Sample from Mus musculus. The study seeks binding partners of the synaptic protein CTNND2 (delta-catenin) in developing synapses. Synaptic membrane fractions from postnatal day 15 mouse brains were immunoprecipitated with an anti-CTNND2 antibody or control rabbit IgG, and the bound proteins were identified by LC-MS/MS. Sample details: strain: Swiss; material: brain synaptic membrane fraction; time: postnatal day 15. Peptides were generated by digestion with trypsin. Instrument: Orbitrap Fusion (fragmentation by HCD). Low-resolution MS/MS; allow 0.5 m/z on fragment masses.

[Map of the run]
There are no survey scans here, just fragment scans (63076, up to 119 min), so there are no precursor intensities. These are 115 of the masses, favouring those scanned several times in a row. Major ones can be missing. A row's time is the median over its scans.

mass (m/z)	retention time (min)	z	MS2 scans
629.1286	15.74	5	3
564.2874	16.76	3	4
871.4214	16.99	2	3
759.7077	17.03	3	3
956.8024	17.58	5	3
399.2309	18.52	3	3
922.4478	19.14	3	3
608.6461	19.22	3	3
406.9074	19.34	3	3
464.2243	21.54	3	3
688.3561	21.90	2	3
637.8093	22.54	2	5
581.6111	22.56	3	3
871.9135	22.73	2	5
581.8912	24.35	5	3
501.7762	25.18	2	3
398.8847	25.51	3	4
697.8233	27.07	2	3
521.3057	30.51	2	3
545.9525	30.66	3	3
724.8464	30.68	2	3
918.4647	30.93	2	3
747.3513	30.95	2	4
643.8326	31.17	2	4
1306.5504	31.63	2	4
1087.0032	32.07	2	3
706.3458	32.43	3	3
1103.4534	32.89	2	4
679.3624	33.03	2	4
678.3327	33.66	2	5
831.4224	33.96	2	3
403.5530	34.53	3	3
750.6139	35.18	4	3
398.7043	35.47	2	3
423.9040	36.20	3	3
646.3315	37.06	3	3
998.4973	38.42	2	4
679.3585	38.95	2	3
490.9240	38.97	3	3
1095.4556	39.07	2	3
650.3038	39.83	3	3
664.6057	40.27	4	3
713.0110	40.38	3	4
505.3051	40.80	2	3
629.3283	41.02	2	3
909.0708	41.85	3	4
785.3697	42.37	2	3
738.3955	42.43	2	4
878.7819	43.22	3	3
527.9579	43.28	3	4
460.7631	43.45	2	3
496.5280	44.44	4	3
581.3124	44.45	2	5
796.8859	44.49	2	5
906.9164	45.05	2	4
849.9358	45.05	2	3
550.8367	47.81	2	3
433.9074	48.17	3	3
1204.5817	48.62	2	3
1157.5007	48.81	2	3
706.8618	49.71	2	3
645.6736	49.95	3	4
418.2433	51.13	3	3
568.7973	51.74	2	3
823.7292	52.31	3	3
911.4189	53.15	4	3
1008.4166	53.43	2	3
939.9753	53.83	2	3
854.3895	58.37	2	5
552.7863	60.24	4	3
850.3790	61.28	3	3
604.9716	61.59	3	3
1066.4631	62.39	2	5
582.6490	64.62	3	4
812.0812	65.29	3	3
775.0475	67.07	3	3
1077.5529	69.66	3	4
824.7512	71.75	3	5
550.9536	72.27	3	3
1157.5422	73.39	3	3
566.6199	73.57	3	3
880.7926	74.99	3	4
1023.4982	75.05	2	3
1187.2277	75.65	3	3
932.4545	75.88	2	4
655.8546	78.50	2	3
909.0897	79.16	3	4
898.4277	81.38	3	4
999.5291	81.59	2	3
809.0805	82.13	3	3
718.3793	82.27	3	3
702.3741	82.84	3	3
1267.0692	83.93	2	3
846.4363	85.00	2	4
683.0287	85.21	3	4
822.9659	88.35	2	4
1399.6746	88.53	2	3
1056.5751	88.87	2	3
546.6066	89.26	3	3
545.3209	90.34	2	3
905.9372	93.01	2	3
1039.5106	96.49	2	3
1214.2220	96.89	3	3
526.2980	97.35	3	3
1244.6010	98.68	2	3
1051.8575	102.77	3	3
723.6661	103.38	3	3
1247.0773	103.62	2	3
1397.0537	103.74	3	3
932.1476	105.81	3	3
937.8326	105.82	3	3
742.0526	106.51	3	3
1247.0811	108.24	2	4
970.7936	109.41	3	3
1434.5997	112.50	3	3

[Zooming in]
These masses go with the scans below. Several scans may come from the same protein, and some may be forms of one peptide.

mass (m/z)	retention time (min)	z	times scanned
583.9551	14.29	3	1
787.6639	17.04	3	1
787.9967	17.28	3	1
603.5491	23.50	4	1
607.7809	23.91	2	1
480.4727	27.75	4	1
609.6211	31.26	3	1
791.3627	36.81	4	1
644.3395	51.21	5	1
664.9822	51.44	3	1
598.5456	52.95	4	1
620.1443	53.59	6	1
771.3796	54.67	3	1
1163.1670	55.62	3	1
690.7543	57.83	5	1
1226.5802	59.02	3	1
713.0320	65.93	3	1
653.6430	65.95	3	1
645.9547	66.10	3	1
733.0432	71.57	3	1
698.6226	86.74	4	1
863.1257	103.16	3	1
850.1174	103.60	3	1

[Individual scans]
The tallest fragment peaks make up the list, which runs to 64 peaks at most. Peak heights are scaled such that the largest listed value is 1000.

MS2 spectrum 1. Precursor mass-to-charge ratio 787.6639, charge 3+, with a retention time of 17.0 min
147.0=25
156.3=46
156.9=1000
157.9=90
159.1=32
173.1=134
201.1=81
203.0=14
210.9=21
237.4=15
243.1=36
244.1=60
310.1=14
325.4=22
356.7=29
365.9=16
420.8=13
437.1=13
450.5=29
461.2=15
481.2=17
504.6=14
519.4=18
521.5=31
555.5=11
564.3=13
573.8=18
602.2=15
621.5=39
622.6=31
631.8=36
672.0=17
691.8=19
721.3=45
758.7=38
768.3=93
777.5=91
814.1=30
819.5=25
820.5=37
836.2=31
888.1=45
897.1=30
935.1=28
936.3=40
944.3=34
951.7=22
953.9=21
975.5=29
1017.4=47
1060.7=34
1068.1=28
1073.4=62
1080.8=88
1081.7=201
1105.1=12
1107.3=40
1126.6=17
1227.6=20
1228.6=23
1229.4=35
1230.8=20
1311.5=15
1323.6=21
Fragment ions:
147.0 y1 +K
721.3 y6
768.3 y13++
944.3 y16++ +ESH
1080.8 y19++ +SGE
201.1 b2 +TV
173.1 a2
Matches:
1. TVSGEESHCESHDLETESEQK 0.90
From: Ankyrin-2 (Ank2, Q8C8R3)

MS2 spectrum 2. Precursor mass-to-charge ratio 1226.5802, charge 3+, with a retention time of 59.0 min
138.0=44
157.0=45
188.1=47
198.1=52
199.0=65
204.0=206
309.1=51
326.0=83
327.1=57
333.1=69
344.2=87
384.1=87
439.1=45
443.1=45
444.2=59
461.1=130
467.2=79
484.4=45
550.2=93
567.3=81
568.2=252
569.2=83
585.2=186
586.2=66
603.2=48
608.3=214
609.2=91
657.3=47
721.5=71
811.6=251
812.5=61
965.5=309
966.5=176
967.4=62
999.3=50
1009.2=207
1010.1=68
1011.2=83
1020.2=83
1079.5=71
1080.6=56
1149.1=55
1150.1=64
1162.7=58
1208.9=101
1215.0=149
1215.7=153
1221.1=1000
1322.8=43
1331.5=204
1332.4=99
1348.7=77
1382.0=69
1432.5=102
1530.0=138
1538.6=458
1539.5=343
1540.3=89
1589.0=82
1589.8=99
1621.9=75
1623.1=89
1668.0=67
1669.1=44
Fragment ions:
204.0 y2 +GK
333.1 y3 +E
461.1 y4 +Q
608.3 y5 +F
721.5 y6 +L
965.5 y8 +PF
1079.5 y9 +N
811.6 y14++
1331.5 y24++
1432.5 y26++ +TT
1538.6 y28++ +PD
1589.0 y29++ +T
1668.0 y31++ +GT
344.2 b3 +QSQ
603.2 b6 +GTT
443.1 y4-H2O
444.2 y4-NH3
198.1 b2-H2O
199.0 b2-NH3
326.0 b3-H2O
384.1 b4-NH3
585.2 b6-H2O
1162.7 b23-H2O++
188.1 a2
609.2 y5 isotope
966.5 y8 isotope
1080.6 y9 isotope
Matches:
1. QSQGTTPDTTPARTPTEEGTPTSEQNPFLFQEGK 0.90
From: Ankyrin-2 (Ank2, Q8C8R3)

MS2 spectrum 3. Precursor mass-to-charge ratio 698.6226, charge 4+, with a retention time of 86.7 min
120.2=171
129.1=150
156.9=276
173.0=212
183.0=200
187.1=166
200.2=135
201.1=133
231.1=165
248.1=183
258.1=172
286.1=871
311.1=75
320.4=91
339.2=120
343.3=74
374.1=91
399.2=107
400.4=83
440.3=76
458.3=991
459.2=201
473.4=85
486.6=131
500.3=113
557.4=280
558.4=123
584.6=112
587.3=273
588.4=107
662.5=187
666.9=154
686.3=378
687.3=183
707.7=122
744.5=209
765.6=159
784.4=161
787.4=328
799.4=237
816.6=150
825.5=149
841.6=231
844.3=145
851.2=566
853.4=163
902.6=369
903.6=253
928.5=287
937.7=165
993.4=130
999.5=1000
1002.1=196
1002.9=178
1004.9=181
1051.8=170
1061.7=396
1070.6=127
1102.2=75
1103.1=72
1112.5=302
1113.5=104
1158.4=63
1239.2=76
Fragment ions:
248.1 y2 +TK
557.4 y5 +VPL
784.4 y7 +NL
841.6 y8 +G
587.3 b5
686.3 b6 +V
799.4 b7 +L
928.5 b8 +E
662.5 b12++
851.2 b15++ +YVD
902.6 b16++ +C
1061.7 b19++ +FGN
129.1 y1-H2O
231.1 y2-NH3
343.3 y3-H2O
458.3 y4 or b4
120.2 imm. F
558.4 y5 isotope
588.4 b5 isotope
687.3 b6 isotope
Matches:
1. SRDVEVLEGKPIYVDCFGNLVPLTK 0.99
From: Ankyrin-2 (Ank2, Q8C8R3)

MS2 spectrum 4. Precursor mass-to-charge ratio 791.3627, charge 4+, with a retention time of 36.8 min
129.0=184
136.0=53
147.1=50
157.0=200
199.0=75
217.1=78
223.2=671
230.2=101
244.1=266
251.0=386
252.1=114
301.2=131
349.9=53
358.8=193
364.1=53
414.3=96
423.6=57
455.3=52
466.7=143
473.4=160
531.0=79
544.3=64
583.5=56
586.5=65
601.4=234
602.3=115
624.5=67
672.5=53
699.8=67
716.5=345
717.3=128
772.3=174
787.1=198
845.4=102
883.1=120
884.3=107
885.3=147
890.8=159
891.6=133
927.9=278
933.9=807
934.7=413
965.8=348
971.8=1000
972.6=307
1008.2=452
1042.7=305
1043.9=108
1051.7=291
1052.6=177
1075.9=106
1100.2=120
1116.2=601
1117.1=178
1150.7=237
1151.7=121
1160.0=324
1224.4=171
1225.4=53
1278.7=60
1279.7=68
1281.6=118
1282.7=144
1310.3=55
Fragment ions:
147.1 y1 +K
244.1 y2 +P
473.4 y4 +TK
544.3 y5 +A
601.4 y6 +G
301.2 y6++
716.5 y7 +D
358.8 y7++
845.4 y8 +E
466.7 y9++ +S
890.8 y24+++
933.9 y25+++ +E
971.8 y26+++ +I
251.0 b2 +SY
364.1 b3 +I
1008.2 b17++
672.5 b17+++
1051.7 b18++ +S
1116.2 b19++ +E
1160.0 b20++ +S
1224.4 b21++ +E
1281.6 b22++ +D
1310.3 b23++ +G
129.0 y1-H2O
455.3 y4-H2O
583.5 y6-H2O
1042.7 b18-H2O++
1150.7 b20-H2O++
223.2 a2
787.1 parent-H2O++++
136.0 imm. Y
602.3 y6 isotope
717.3 y7 isotope
Matches:
1. SYIETETESRERAEGFESESEDGATKPK 0.90
From: Ankyrin-2 (Ank2, Q8C8R3)

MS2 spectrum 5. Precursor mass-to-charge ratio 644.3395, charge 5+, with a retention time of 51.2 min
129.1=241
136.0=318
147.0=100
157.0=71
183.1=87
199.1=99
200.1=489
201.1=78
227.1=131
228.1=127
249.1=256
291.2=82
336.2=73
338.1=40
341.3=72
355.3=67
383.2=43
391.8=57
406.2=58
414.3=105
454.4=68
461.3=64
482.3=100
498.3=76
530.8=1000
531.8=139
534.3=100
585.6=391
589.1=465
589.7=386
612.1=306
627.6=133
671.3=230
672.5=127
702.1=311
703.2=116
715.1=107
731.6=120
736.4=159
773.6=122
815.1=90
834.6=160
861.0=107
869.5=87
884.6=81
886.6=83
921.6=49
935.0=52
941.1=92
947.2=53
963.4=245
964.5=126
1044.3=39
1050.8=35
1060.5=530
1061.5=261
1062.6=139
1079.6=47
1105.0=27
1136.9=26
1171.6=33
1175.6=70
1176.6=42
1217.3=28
Fragment ions:
147.0 y1 +K
291.2 y3 +GS
406.2 y4 +D
534.3 y5 +Q
671.3 y6 +H
336.2 y6++
963.4 y8 +YE
482.3 y8++
1175.6 y10 +LV
702.1 y12++ +NL
815.1 y14++ +PE
414.3 b3 +YLH
731.6 b12++
530.8 b13+++ +K
129.1 y1-H2O
1044.3 y9-H2O
1060.5 b9-NH3
249.1 a2
136.0 imm. Y
964.5 y8 isotope
1061.5 b9-NH3 isotope
1176.6 y10 isotope
Matches:
1. YLHSLNIVHRDIKPENLLVYEHQDGSK 0.99
From: Serine/threonine-protein kinase DCLK1 (Dclk1, Q9JLM8)

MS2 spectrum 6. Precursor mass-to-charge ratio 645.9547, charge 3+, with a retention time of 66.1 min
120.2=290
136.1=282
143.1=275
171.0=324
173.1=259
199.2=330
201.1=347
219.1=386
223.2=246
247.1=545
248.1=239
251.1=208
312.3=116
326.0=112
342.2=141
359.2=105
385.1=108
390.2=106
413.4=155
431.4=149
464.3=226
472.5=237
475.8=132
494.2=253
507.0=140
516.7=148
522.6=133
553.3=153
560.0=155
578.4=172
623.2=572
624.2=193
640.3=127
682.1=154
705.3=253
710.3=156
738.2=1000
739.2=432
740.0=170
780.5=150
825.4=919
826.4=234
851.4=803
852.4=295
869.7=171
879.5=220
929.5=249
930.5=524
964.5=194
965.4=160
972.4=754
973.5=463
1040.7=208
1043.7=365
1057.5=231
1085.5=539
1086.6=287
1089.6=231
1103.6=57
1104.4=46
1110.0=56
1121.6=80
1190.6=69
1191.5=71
Fragment ions:
494.2 y4
623.2 y5 +E
312.3 y5++
738.2 y6 +D
851.4 y7 +L
964.5 y8 +L
710.3 b5
825.4 b6 +D
413.4 b6++
972.4 b7 +F
1085.5 b8 +L
390.2 y3-NH3
578.4 b4-NH3
640.3 parent-H2O+++
136.1 imm. Y
624.2 y5 isotope
739.2 y6 isotope
826.4 b6 isotope
852.4 y7 isotope
973.5 b7 isotope
1086.6 b8 isotope
Matches:
1. FRYQDDFLLDESECR 0.99
From: Serine/threonine-protein kinase DCLK1 (Dclk1, Q9JLM8)

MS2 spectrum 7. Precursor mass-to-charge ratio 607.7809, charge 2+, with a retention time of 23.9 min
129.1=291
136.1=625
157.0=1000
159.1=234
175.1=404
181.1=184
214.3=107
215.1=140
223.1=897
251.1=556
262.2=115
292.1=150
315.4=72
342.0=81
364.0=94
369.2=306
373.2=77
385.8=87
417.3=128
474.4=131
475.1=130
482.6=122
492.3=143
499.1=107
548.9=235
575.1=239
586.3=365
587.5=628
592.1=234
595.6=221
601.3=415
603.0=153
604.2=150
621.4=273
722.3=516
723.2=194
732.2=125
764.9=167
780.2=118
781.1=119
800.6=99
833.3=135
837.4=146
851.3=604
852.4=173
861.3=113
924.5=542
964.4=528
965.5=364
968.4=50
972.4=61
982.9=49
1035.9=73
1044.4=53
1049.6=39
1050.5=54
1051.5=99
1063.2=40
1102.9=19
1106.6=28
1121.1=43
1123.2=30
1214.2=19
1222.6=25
Fragment ions:
175.1 y1 +R
262.2 y2 +S
492.3 y4 +TE
621.4 y5 +E
722.3 y6 +T
851.3 y7 +E
964.4 y8 +I
251.1 b2 +SY
364.0 b3 +I
373.2 y3-H2O
833.3 y7-H2O
417.3 y7-H2O++
223.1 a2
475.1 b4-H2O or y4-NH3
136.1 imm. Y
852.4 y7 isotope
965.5 y8 isotope
Matches:
1. SYIETETESR 0.99
From: Ankyrin-2 (Ank2, Q8C8R3)

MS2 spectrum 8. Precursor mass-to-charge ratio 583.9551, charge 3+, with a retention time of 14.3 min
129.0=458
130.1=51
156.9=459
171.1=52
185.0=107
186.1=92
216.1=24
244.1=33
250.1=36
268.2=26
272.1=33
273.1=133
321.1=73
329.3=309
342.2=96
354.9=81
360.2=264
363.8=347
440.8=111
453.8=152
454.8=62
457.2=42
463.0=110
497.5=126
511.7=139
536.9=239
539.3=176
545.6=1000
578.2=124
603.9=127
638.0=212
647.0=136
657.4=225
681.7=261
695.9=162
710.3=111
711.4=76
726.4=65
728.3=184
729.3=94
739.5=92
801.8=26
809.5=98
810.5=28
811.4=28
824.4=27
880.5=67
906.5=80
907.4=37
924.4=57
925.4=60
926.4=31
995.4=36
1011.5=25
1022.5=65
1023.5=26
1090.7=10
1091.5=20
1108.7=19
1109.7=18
Fragment ions: -
Matches: no confident match

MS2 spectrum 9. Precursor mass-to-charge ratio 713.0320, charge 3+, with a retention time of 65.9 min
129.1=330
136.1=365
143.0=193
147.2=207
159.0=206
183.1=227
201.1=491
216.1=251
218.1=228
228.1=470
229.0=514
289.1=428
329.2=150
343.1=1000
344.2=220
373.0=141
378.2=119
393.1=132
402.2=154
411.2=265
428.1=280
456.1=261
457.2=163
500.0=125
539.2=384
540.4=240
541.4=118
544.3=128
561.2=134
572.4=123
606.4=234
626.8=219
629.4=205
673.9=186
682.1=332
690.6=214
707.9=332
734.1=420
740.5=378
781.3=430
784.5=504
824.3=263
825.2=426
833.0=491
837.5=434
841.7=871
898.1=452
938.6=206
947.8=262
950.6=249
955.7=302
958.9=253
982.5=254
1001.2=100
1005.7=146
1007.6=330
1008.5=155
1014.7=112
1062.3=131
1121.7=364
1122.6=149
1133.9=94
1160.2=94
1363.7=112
Fragment ions:
147.2 y1 +K
218.1 y2 +A
289.1 y3 +A
402.2 y4 +L
539.2 y5 +H
837.5 y8 +NAL
950.6 y9 +L
1007.6 y10 +G
1121.7 y11 +N
1363.7 y13 +NQ
682.1 y13++
734.1 y14++ +C
784.5 y15++ +T
841.7 y16++ +N
898.1 y17++ +I
955.7 y18++ +D
228.1 b3 +GGI
343.1 b4 +D
456.1 b5 +I
707.9 b14++
129.1 y1-H2O
561.2 y11++ or y16+++
1008.5 y10 isotope
1122.6 y11 isotope
Matches:
1. GGIDINTCNQNGLNALHLAAK 0.99
From: Ankyrin-2 (Ank2, Q8C8R3)

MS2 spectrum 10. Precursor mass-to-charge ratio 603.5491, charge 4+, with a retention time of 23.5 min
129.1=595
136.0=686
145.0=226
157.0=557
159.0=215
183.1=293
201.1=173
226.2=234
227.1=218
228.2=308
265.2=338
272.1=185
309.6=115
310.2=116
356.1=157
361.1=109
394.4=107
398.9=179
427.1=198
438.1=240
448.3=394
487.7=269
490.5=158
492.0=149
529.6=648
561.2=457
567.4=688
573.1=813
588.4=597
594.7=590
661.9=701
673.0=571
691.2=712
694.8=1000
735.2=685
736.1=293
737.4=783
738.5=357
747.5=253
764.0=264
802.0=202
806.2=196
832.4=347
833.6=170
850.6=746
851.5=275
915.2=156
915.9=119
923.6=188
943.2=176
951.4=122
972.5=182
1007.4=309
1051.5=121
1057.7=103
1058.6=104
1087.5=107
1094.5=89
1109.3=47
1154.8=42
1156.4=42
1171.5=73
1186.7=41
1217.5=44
Fragment ions:
832.4 y7
1057.7 y9 +PK
1186.7 y10 +E
673.0 y12++ +AS
737.4 y13++ +E
492.0 y13+++
802.0 y14++ +E
850.6 y15++ +P
567.4 y15+++
915.2 y16++ +E
145.0 b2 +GS
129.1 y1-H2O
833.6 y7 isotope
Matches:
1. GSPIVQEPEEASEPKEESSPRK selected as M+1 0.99
From: Ankyrin-2 (Ank2, Q8C8R3)

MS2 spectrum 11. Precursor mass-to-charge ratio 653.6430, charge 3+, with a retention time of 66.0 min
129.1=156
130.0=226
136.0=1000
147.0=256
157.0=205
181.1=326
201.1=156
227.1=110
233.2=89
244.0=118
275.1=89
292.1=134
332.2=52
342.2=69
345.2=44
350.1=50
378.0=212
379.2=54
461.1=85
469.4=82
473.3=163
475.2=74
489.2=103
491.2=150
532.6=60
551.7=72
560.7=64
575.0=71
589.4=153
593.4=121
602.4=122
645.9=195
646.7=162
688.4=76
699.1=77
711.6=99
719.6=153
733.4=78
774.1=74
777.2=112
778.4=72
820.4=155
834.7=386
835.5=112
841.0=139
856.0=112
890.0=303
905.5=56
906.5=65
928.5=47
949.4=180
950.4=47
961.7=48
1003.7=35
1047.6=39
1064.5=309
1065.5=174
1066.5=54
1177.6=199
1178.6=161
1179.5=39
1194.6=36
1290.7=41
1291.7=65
Fragment ions:
147.0 y1 +K
345.2 y3 +VV
733.4 y6 +ECR
820.4 y7 +S
949.4 y8 +E
475.2 y8++
1064.5 y9 +D
532.6 y9++
1177.6 y10 +L
589.4 y10++
1290.7 y11 +L
645.9 y11++
719.6 y12++ +F
777.2 y13++ +D
834.7 y14++ +D
292.1 b2 +YQ
129.1 y1-H2O
130.0 y1-NH3
275.1 b2-NH3
136.0 imm. Y
950.4 y8 isotope
1065.5 y9 isotope
1178.6 y10 isotope
Matches:
1. YQDDFLLDESECRVVK 0.99
From: Serine/threonine-protein kinase DCLK1 (Dclk1, Q9JLM8)

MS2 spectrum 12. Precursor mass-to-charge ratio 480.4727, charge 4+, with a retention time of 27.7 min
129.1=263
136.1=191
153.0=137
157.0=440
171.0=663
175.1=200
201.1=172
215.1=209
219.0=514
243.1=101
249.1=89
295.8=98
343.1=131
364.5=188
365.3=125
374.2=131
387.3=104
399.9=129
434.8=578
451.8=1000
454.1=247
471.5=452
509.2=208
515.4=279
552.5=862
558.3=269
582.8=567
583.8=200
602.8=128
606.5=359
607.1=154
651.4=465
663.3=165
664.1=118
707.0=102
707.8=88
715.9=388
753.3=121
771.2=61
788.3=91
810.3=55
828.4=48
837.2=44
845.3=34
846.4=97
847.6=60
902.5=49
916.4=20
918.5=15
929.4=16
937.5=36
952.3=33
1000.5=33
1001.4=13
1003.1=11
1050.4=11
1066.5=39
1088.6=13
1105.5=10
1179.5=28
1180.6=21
Fragment ions:
175.1 y1 +R
374.2 y3 +AQ
387.3 y6++ +RDK
582.8 y9++ +FDE
651.4 y10++ +H
434.8 y10+++
715.9 y11++ +E
515.4 y12+++ +L
837.2 y13++ +E
558.3 y13+++
157.0 y1-H2O
1000.5 y8-NH3
707.0 y11-H2O++
219.0 a2
451.8 y7++ or b7++
509.2 b8++ or y8++
1001.4 y8-NH3 isotope
Matches:
1. DMELEHFDERDKAQR 0.99
From: Serine/threonine-protein kinase DCLK1 (Dclk1, Q9JLM8)

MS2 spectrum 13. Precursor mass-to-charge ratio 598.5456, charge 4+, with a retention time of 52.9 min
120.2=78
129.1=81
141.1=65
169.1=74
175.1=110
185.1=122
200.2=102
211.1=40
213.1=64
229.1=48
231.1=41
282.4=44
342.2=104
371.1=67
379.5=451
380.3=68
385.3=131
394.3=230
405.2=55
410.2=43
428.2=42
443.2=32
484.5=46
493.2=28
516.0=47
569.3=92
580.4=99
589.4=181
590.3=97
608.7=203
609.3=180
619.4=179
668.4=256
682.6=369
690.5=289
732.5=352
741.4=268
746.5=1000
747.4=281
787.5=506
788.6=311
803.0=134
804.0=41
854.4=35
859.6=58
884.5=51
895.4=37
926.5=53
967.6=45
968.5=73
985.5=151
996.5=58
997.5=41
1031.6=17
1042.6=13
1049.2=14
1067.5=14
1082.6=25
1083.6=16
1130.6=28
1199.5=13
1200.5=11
Fragment ions:
175.1 y1 +R
405.2 y3 +TE
619.4 y5 +TI
690.5 y6 +A
787.5 y7 +P
394.3 y7++
996.5 y17++
516.0 b8++
580.4 b9++ +E
608.7 b10++ +G
682.6 b11++ +F
803.0 b13++ +QI
668.4 b5-NH3
884.5 b7-NH3
120.2 imm. F
788.6 y7 isotope
Matches:
1. GWRREESEEGFQIPATITER 0.99
From: Serine/threonine-protein kinase DCLK1 (Dclk1, Q9JLM8)

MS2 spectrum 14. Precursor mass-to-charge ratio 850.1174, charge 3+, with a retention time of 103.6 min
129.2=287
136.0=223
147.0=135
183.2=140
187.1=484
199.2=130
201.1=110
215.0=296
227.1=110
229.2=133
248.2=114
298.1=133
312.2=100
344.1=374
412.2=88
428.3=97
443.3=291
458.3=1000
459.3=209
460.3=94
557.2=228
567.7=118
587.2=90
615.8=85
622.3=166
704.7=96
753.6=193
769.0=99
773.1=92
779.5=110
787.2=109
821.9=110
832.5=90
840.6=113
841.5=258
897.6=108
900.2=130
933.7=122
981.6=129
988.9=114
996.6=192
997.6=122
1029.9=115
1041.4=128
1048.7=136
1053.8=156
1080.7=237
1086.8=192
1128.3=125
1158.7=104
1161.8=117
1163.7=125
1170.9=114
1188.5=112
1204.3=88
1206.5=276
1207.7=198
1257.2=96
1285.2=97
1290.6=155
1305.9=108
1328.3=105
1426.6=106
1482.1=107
Relative to scan 3, this peptide measures about 243.13 Da lighter. Recurring here: that scan's y2, y5 and y8. Moved by the same mass: that scan's b5 to 344.1 (b3 here), b6 to 443.3 (b4 here).
Fragment ions:
147.0 y1 +K
248.2 y2 +T
458.3 y4 +PL
557.2 y5 +V
841.5 y8 +GNL
1206.5 y11 +DCF
1053.8 y19++
215.0 b2 +DV
344.1 b3 +E
443.3 b4 +V
1080.7 b10
996.6 b18++
129.2 y1-H2O
187.1 a2
622.3 b11++ or y17+++
136.0 imm. Y
459.3 y4 isotope
Matches:
1. DVEVLEGKPIYVDCFGNLVPLTK 0.99
From: Ankyrin-2 (Ank2, Q8C8R3)

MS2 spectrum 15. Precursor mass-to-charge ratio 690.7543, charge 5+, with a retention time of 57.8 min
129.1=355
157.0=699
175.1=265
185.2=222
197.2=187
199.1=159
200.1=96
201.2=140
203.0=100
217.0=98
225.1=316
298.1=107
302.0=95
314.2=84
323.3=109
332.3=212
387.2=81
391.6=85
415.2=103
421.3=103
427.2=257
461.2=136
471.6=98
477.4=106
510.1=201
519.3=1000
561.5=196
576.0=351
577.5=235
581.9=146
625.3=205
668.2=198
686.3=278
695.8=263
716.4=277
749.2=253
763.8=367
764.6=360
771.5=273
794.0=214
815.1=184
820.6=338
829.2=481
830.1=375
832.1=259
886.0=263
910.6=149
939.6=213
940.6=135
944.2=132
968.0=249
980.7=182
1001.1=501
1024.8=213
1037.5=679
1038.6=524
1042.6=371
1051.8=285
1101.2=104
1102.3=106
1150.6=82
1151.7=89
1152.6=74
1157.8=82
Fragment ions:
716.4 y7
427.2 y8++ +H
1037.5 y10 +PS
519.3 y10++
576.0 y11++ +I
625.3 y12++ +V
225.1 b2 +SH
332.3 b6++
763.8 b14++
886.0 b16++ +MI
1001.1 b18++ +DD
1051.8 b19++ +T
1101.2 b20++ +V
129.1 y1-H2O
201.2 y2-NH3
314.2 y3-NH3
197.2 a2
298.1 a3
1042.6 y29+++ or b19-H2O++
1150.6 y11 or b21++
1038.6 y10 isotope
Matches:
1. SHTLSHASYLRDSAMIDDTVVIPSHQVSALAK 0.99
From: Ankyrin-2 (Ank2, Q8C8R3)

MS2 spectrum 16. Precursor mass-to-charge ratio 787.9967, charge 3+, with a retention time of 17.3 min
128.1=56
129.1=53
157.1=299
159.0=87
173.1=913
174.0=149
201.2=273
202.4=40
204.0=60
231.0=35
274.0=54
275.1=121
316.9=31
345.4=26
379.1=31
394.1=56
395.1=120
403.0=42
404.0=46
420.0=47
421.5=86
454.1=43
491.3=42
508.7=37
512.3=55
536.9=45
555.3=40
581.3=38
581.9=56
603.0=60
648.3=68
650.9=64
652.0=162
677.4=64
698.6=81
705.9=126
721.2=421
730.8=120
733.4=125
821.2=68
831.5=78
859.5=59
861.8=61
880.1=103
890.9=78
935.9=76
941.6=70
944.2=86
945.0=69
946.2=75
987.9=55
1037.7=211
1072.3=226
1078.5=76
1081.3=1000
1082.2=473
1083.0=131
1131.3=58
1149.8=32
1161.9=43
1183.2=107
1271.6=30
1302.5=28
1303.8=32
Fragment ions:
275.1 y2 +QK
491.3 y4 +SE
721.2 y6 +TE
1078.5 y9 +DLE
1302.5 y11 +SH
652.0 y11++
880.1 y15++
944.2 y16++ +E
1037.7 y18++ +GE
1081.3 y19++ +S
201.2 b2 +TV
173.1 a2
1072.3 y19-NH3++ or y19-H2O++
Matches:
1. TVSGEESHCESHDLETESEQK selected as M+1 0.99
From: Ankyrin-2 (Ank2, Q8C8R3)

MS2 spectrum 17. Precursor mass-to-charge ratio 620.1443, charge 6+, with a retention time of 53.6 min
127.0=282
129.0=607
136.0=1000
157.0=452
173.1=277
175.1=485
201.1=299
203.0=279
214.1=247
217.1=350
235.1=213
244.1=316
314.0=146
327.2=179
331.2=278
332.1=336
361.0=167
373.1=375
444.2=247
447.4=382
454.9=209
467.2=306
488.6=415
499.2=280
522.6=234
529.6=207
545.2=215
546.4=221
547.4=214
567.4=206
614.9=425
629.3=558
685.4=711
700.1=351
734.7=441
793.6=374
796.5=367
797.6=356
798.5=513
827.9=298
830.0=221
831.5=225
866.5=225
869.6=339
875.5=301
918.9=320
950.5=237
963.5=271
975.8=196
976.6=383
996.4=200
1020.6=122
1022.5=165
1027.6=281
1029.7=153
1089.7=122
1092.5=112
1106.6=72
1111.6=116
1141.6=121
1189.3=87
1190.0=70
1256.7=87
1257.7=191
Fragment ions:
373.1 y3 +PEK
444.2 y4 +A
545.2 y5 +T
700.1 y12++
875.5 y15++ +YTS
918.9 y16++ +S
331.2 b6++
522.6 b10++
129.0 y1-H2O
201.1 a2
136.0 imm. Y
Matches:
1. VEKDSTGLVNYLTDDLNSYTSPHEKKPHTAPEK selected as M+2 0.80
2. VEKDSTGLVN[+0.9840]YLTDDLNSYTSPHEKKPHTAPEK selected as M+1 0.05
3. other 0.15
Deamidation and a 13C precursor both add about 1 Da.
From: Ankyrin-2 (Ank2, Q8C8R3)

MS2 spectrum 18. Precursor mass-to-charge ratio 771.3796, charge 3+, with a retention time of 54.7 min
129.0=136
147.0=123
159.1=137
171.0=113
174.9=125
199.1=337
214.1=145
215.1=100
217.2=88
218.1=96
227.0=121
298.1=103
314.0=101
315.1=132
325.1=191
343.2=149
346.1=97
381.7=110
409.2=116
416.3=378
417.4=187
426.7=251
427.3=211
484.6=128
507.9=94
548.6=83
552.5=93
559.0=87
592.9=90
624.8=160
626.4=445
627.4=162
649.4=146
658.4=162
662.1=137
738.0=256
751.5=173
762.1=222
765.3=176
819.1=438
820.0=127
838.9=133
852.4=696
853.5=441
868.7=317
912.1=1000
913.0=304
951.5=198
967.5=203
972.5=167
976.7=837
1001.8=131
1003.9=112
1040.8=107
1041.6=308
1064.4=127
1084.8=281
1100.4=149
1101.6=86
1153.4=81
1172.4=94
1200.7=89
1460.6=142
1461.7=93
Fragment ions:
147.0 y1 +K
218.1 y2 +A
416.3 y4 +PT
626.4 y6 +PL
852.4 y8 +PE
951.5 y9 +V
1064.4 y10 +L
819.1 y15++
868.7 y16++ +V
912.1 y17++ +S
976.7 y18++ +E
1040.8 y19++ +E
1084.8 y20++ +S
624.8 b12++
1460.6 b14 +LV
129.0 y1-H2O
552.5 y11-H2O++
214.1 b3-H2O
343.2 b4-H2O
426.7 y12+++ or y8++
627.4 y6 isotope
853.5 y8 isotope
1461.7 b14 isotope
Matches:
1. GSSEESVDEDRGLVPEPLPTAK 0.98
From: Ankyrin-2 (Ank2, Q8C8R3)

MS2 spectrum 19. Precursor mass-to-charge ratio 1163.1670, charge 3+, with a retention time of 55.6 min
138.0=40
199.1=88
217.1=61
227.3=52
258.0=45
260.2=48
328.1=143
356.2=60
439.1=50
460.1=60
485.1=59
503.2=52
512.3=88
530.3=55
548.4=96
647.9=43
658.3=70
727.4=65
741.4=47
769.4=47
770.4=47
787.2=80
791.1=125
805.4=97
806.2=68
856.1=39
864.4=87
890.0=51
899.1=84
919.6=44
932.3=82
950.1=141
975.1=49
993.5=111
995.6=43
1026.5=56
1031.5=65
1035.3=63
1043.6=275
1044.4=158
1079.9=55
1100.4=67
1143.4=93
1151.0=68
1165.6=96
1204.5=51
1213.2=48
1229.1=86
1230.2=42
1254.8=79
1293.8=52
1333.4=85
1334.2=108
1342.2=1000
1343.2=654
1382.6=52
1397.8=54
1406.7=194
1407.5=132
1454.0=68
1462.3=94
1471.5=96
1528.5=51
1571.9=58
Fragment ions:
260.2 y2 +LK
864.4 y8
993.5 y9 +E
791.1 y14++
899.1 y16++ +SE
1043.6 y19++ +GMT
1100.4 y20++ +I
1229.1 y22++ +EE
1293.8 y23++ +E
1342.2 y24++ +P
1528.5 y27++ +DQE
1571.9 y28++ +S
217.1 b2 +ES
805.4 b7
1031.5 b9 +PE
1333.4 y24-H2O++
199.1 b2-H2O
328.1 b3-H2O
787.2 b7-H2O
1143.4 b10-NH3
1406.7 b25++ or y25++
1462.3 b26-H2O++ or y26-NH3++
Matches:
1. ESESDQEPEEEIGMTSEKNDETESTETSVLK 0.99
From: Ankyrin-2 (Ank2, Q8C8R3)

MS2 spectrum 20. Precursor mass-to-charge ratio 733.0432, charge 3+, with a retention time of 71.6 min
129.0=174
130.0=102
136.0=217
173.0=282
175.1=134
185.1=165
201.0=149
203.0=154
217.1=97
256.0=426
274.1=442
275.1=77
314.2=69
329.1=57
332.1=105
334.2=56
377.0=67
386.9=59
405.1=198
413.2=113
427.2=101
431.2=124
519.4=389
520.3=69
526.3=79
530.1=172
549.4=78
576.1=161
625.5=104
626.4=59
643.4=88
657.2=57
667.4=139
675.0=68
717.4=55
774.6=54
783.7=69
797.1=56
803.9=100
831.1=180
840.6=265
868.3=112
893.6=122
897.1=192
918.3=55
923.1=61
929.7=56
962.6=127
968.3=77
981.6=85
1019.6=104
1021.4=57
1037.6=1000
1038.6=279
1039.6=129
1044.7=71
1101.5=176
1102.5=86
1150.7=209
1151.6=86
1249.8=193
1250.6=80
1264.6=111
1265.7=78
Against scan 15, this peptide measures about 1252.63 Da lighter. Shared peaks include scan 15's y8++, y10, y10++, y11++ and y12++.
Fragment ions:
427.2 y8++
1037.6 y10 +PS
519.4 y10++
1150.7 y11 +I
576.1 y11++
1249.8 y12 +V
625.5 y12++
675.0 y13++ +V
840.6 y16++ +DDT
897.1 y17++ +I
962.6 y18++ +M
203.0 b2 +DS
274.1 b3 +A
405.1 b4 +M
129.0 y1-H2O
314.2 y3-NH3
1019.6 y10-H2O
185.1 b2-H2O
256.0 b3-H2O
981.6 b19-H2O++
175.1 a2
1038.6 y10 isotope
1151.6 y11 isotope
1250.6 y12 isotope
Matches:
1. DSAMIDDTVVIPSHQVSALAK 0.90
From: Ankyrin-2 (Ank2, Q8C8R3)

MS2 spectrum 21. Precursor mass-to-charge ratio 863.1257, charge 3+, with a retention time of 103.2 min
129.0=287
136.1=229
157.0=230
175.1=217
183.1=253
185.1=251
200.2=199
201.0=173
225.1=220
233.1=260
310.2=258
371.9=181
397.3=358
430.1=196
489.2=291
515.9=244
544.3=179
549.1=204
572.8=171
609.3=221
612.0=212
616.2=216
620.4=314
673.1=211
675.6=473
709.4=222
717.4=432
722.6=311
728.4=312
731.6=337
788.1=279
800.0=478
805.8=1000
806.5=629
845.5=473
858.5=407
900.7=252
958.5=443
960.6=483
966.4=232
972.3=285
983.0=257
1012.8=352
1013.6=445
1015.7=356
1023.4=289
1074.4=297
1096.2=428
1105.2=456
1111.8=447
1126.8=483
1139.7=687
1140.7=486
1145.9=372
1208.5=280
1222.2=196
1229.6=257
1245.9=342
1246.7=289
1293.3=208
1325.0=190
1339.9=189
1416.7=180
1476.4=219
Fragment ions:
489.2 y5
717.4 y7 +LD
845.5 y8 +K
958.5 y9 +I
1245.9 y12 +TDA
788.1 y15++ +TDI
1096.2 y20++
731.6 y20+++
1139.7 y21++ +S
1208.5 y22++ +H
805.8 y22+++
310.2 b3 +TAH
397.3 b4 +S
544.3 b5 +F
673.1 b6 +E
900.7 b8 +QV
1013.6 b9 +L
1229.6 b11 +TD
722.6 b13++ +IT
1246.7 y12 isotope
Matches:
1. TAHSFEQVLTDITDAIKLDSGVVK 0.99
From: Serine/threonine-protein kinase DCLK1 (Dclk1, Q9JLM8)

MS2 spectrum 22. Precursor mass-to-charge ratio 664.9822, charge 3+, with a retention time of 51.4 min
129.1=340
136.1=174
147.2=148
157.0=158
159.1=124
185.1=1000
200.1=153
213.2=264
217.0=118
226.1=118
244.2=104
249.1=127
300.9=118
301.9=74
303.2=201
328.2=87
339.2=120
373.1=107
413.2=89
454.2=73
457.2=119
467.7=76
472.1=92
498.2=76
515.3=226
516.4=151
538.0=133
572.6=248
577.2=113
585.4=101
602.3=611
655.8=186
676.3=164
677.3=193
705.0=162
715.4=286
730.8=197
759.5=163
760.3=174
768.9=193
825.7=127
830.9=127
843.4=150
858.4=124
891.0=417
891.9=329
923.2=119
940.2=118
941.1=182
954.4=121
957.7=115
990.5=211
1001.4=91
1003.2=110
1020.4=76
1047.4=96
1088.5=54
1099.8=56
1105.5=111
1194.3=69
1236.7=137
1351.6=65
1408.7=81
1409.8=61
Fragment ions:
147.2 y1 +K
303.2 y2 +R
515.3 y4 +PD
602.3 y5 +S
715.4 y6 +I
843.4 y7 +Q
990.5 y8 +F
1105.5 y9 +D
1236.7 y10 +M
1351.6 y11 +D
676.3 y11++
1408.7 y12 +G
705.0 y12++
768.9 y13++ +Q
891.0 y15++ +DE
213.2 b2 +IV
328.2 b3 +D
457.2 b4 +E
129.1 y1-H2O
498.2 y4-NH3
1088.5 y9-NH3
730.8 b13-H2O++
185.1 a2
1409.8 y12 isotope
Matches:
1. IVDEQGDMDFQISPDRK 0.99
From: Ankyrin-2 (Ank2, Q8C8R3)

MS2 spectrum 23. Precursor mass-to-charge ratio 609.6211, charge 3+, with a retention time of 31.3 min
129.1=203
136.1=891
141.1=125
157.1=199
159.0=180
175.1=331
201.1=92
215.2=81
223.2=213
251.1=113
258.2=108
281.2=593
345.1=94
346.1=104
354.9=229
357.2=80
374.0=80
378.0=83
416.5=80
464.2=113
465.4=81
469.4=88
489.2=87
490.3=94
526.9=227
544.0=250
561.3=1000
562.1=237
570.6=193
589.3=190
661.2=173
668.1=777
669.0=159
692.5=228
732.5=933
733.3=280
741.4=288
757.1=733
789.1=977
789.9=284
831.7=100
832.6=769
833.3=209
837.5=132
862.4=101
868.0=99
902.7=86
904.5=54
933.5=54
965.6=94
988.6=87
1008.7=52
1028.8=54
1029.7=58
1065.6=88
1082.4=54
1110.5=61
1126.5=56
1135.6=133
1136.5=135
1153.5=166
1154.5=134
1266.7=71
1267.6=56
Fragment ions:
175.1 y1 +R
464.2 y4 +SSD
561.3 y5 +P
281.2 y5++
862.4 y8 +STI
489.2 y9++ +D
668.1 y13++
732.5 y14++ +E
789.1 y15++ +L
832.6 y16++ +S
251.1 b2 +YS
965.6 b9
526.9 b10++ +S
1153.5 b11 +T
1266.7 b12 +I
157.1 y1-H2O
346.1 b3-H2O
589.3 b6-H2O
1135.6 b11-H2O
223.2 a2
136.1 imm. Y
562.1 y5 isotope
1154.5 b11 isotope
1267.6 b12 isotope
Matches:
1. YSLEGGRSDSTIPSSDR 0.99
From: a variant or close relative of Ankyrin-2 (Ank2, Q8C8R3)

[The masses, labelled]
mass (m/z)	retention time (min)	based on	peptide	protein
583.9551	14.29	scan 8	no label	-
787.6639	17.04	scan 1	TVSGEESHCESHDLETESEQK	Ank2
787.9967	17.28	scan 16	TVSGEESHCESHDLETESEQK selected as M+1	Ank2
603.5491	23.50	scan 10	GSPIVQEPEEASEPKEESSPRK selected as M+1	Ank2
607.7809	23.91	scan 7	SYIETETESR	Ank2
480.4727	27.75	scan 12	DMELEHFDERDKAQR	Dclk1
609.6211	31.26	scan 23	YSLEGGRSDSTIPSSDR	a variant or close relative of Ank2
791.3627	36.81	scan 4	SYIETETESRERAEGFESESEDGATKPK	Ank2
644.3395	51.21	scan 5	YLHSLNIVHRDIKPENLLVYEHQDGSK	Dclk1
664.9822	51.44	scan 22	IVDEQGDMDFQISPDRK	Ank2
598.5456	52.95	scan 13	GWRREESEEGFQIPATITER	Dclk1
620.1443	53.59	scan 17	VEKDSTGLVNYLTDDLNSYTSPHEKKPHTAPEK selected as M+2 (uncertain)	Ank2
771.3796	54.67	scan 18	GSSEESVDEDRGLVPEPLPTAK	Ank2
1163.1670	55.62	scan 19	ESESDQEPEEEIGMTSEKNDETESTETSVLK	Ank2
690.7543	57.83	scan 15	SHTLSHASYLRDSAMIDDTVVIPSHQVSALAK	Ank2
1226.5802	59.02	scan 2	QSQGTTPDTTPARTPTEEGTPTSEQNPFLFQEGK	Ank2
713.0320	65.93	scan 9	GGIDINTCNQNGLNALHLAAK	Ank2
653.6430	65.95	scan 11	YQDDFLLDESECRVVK	Dclk1
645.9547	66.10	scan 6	FRYQDDFLLDESECR	Dclk1
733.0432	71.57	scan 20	DSAMIDDTVVIPSHQVSALAK	Ank2
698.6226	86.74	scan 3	SRDVEVLEGKPIYVDCFGNLVPLTK	Ank2
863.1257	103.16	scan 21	TAHSFEQVLTDITDAIKLDSGVVK	Dclk1
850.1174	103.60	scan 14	DVEVLEGKPIYVDCFGNLVPLTK	Ank2

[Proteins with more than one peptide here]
- Scans 1, 2, 3, 4, 7, 9, 10, 14, 15, 16, 17, 18, 19, 20, 22 and 23: 15 peptides of Ankyrin-2 (Ank2, Q8C8R3) or of its close relatives.
- Scans 5, 6, 11, 12, 13 and 21: 6 peptides of Serine/threonine-protein kinase DCLK1 (Dclk1, Q9JLM8). These scans cover residues 6-20, 209-232, 263-280, 386-405 and 517-543 of its 756 residues.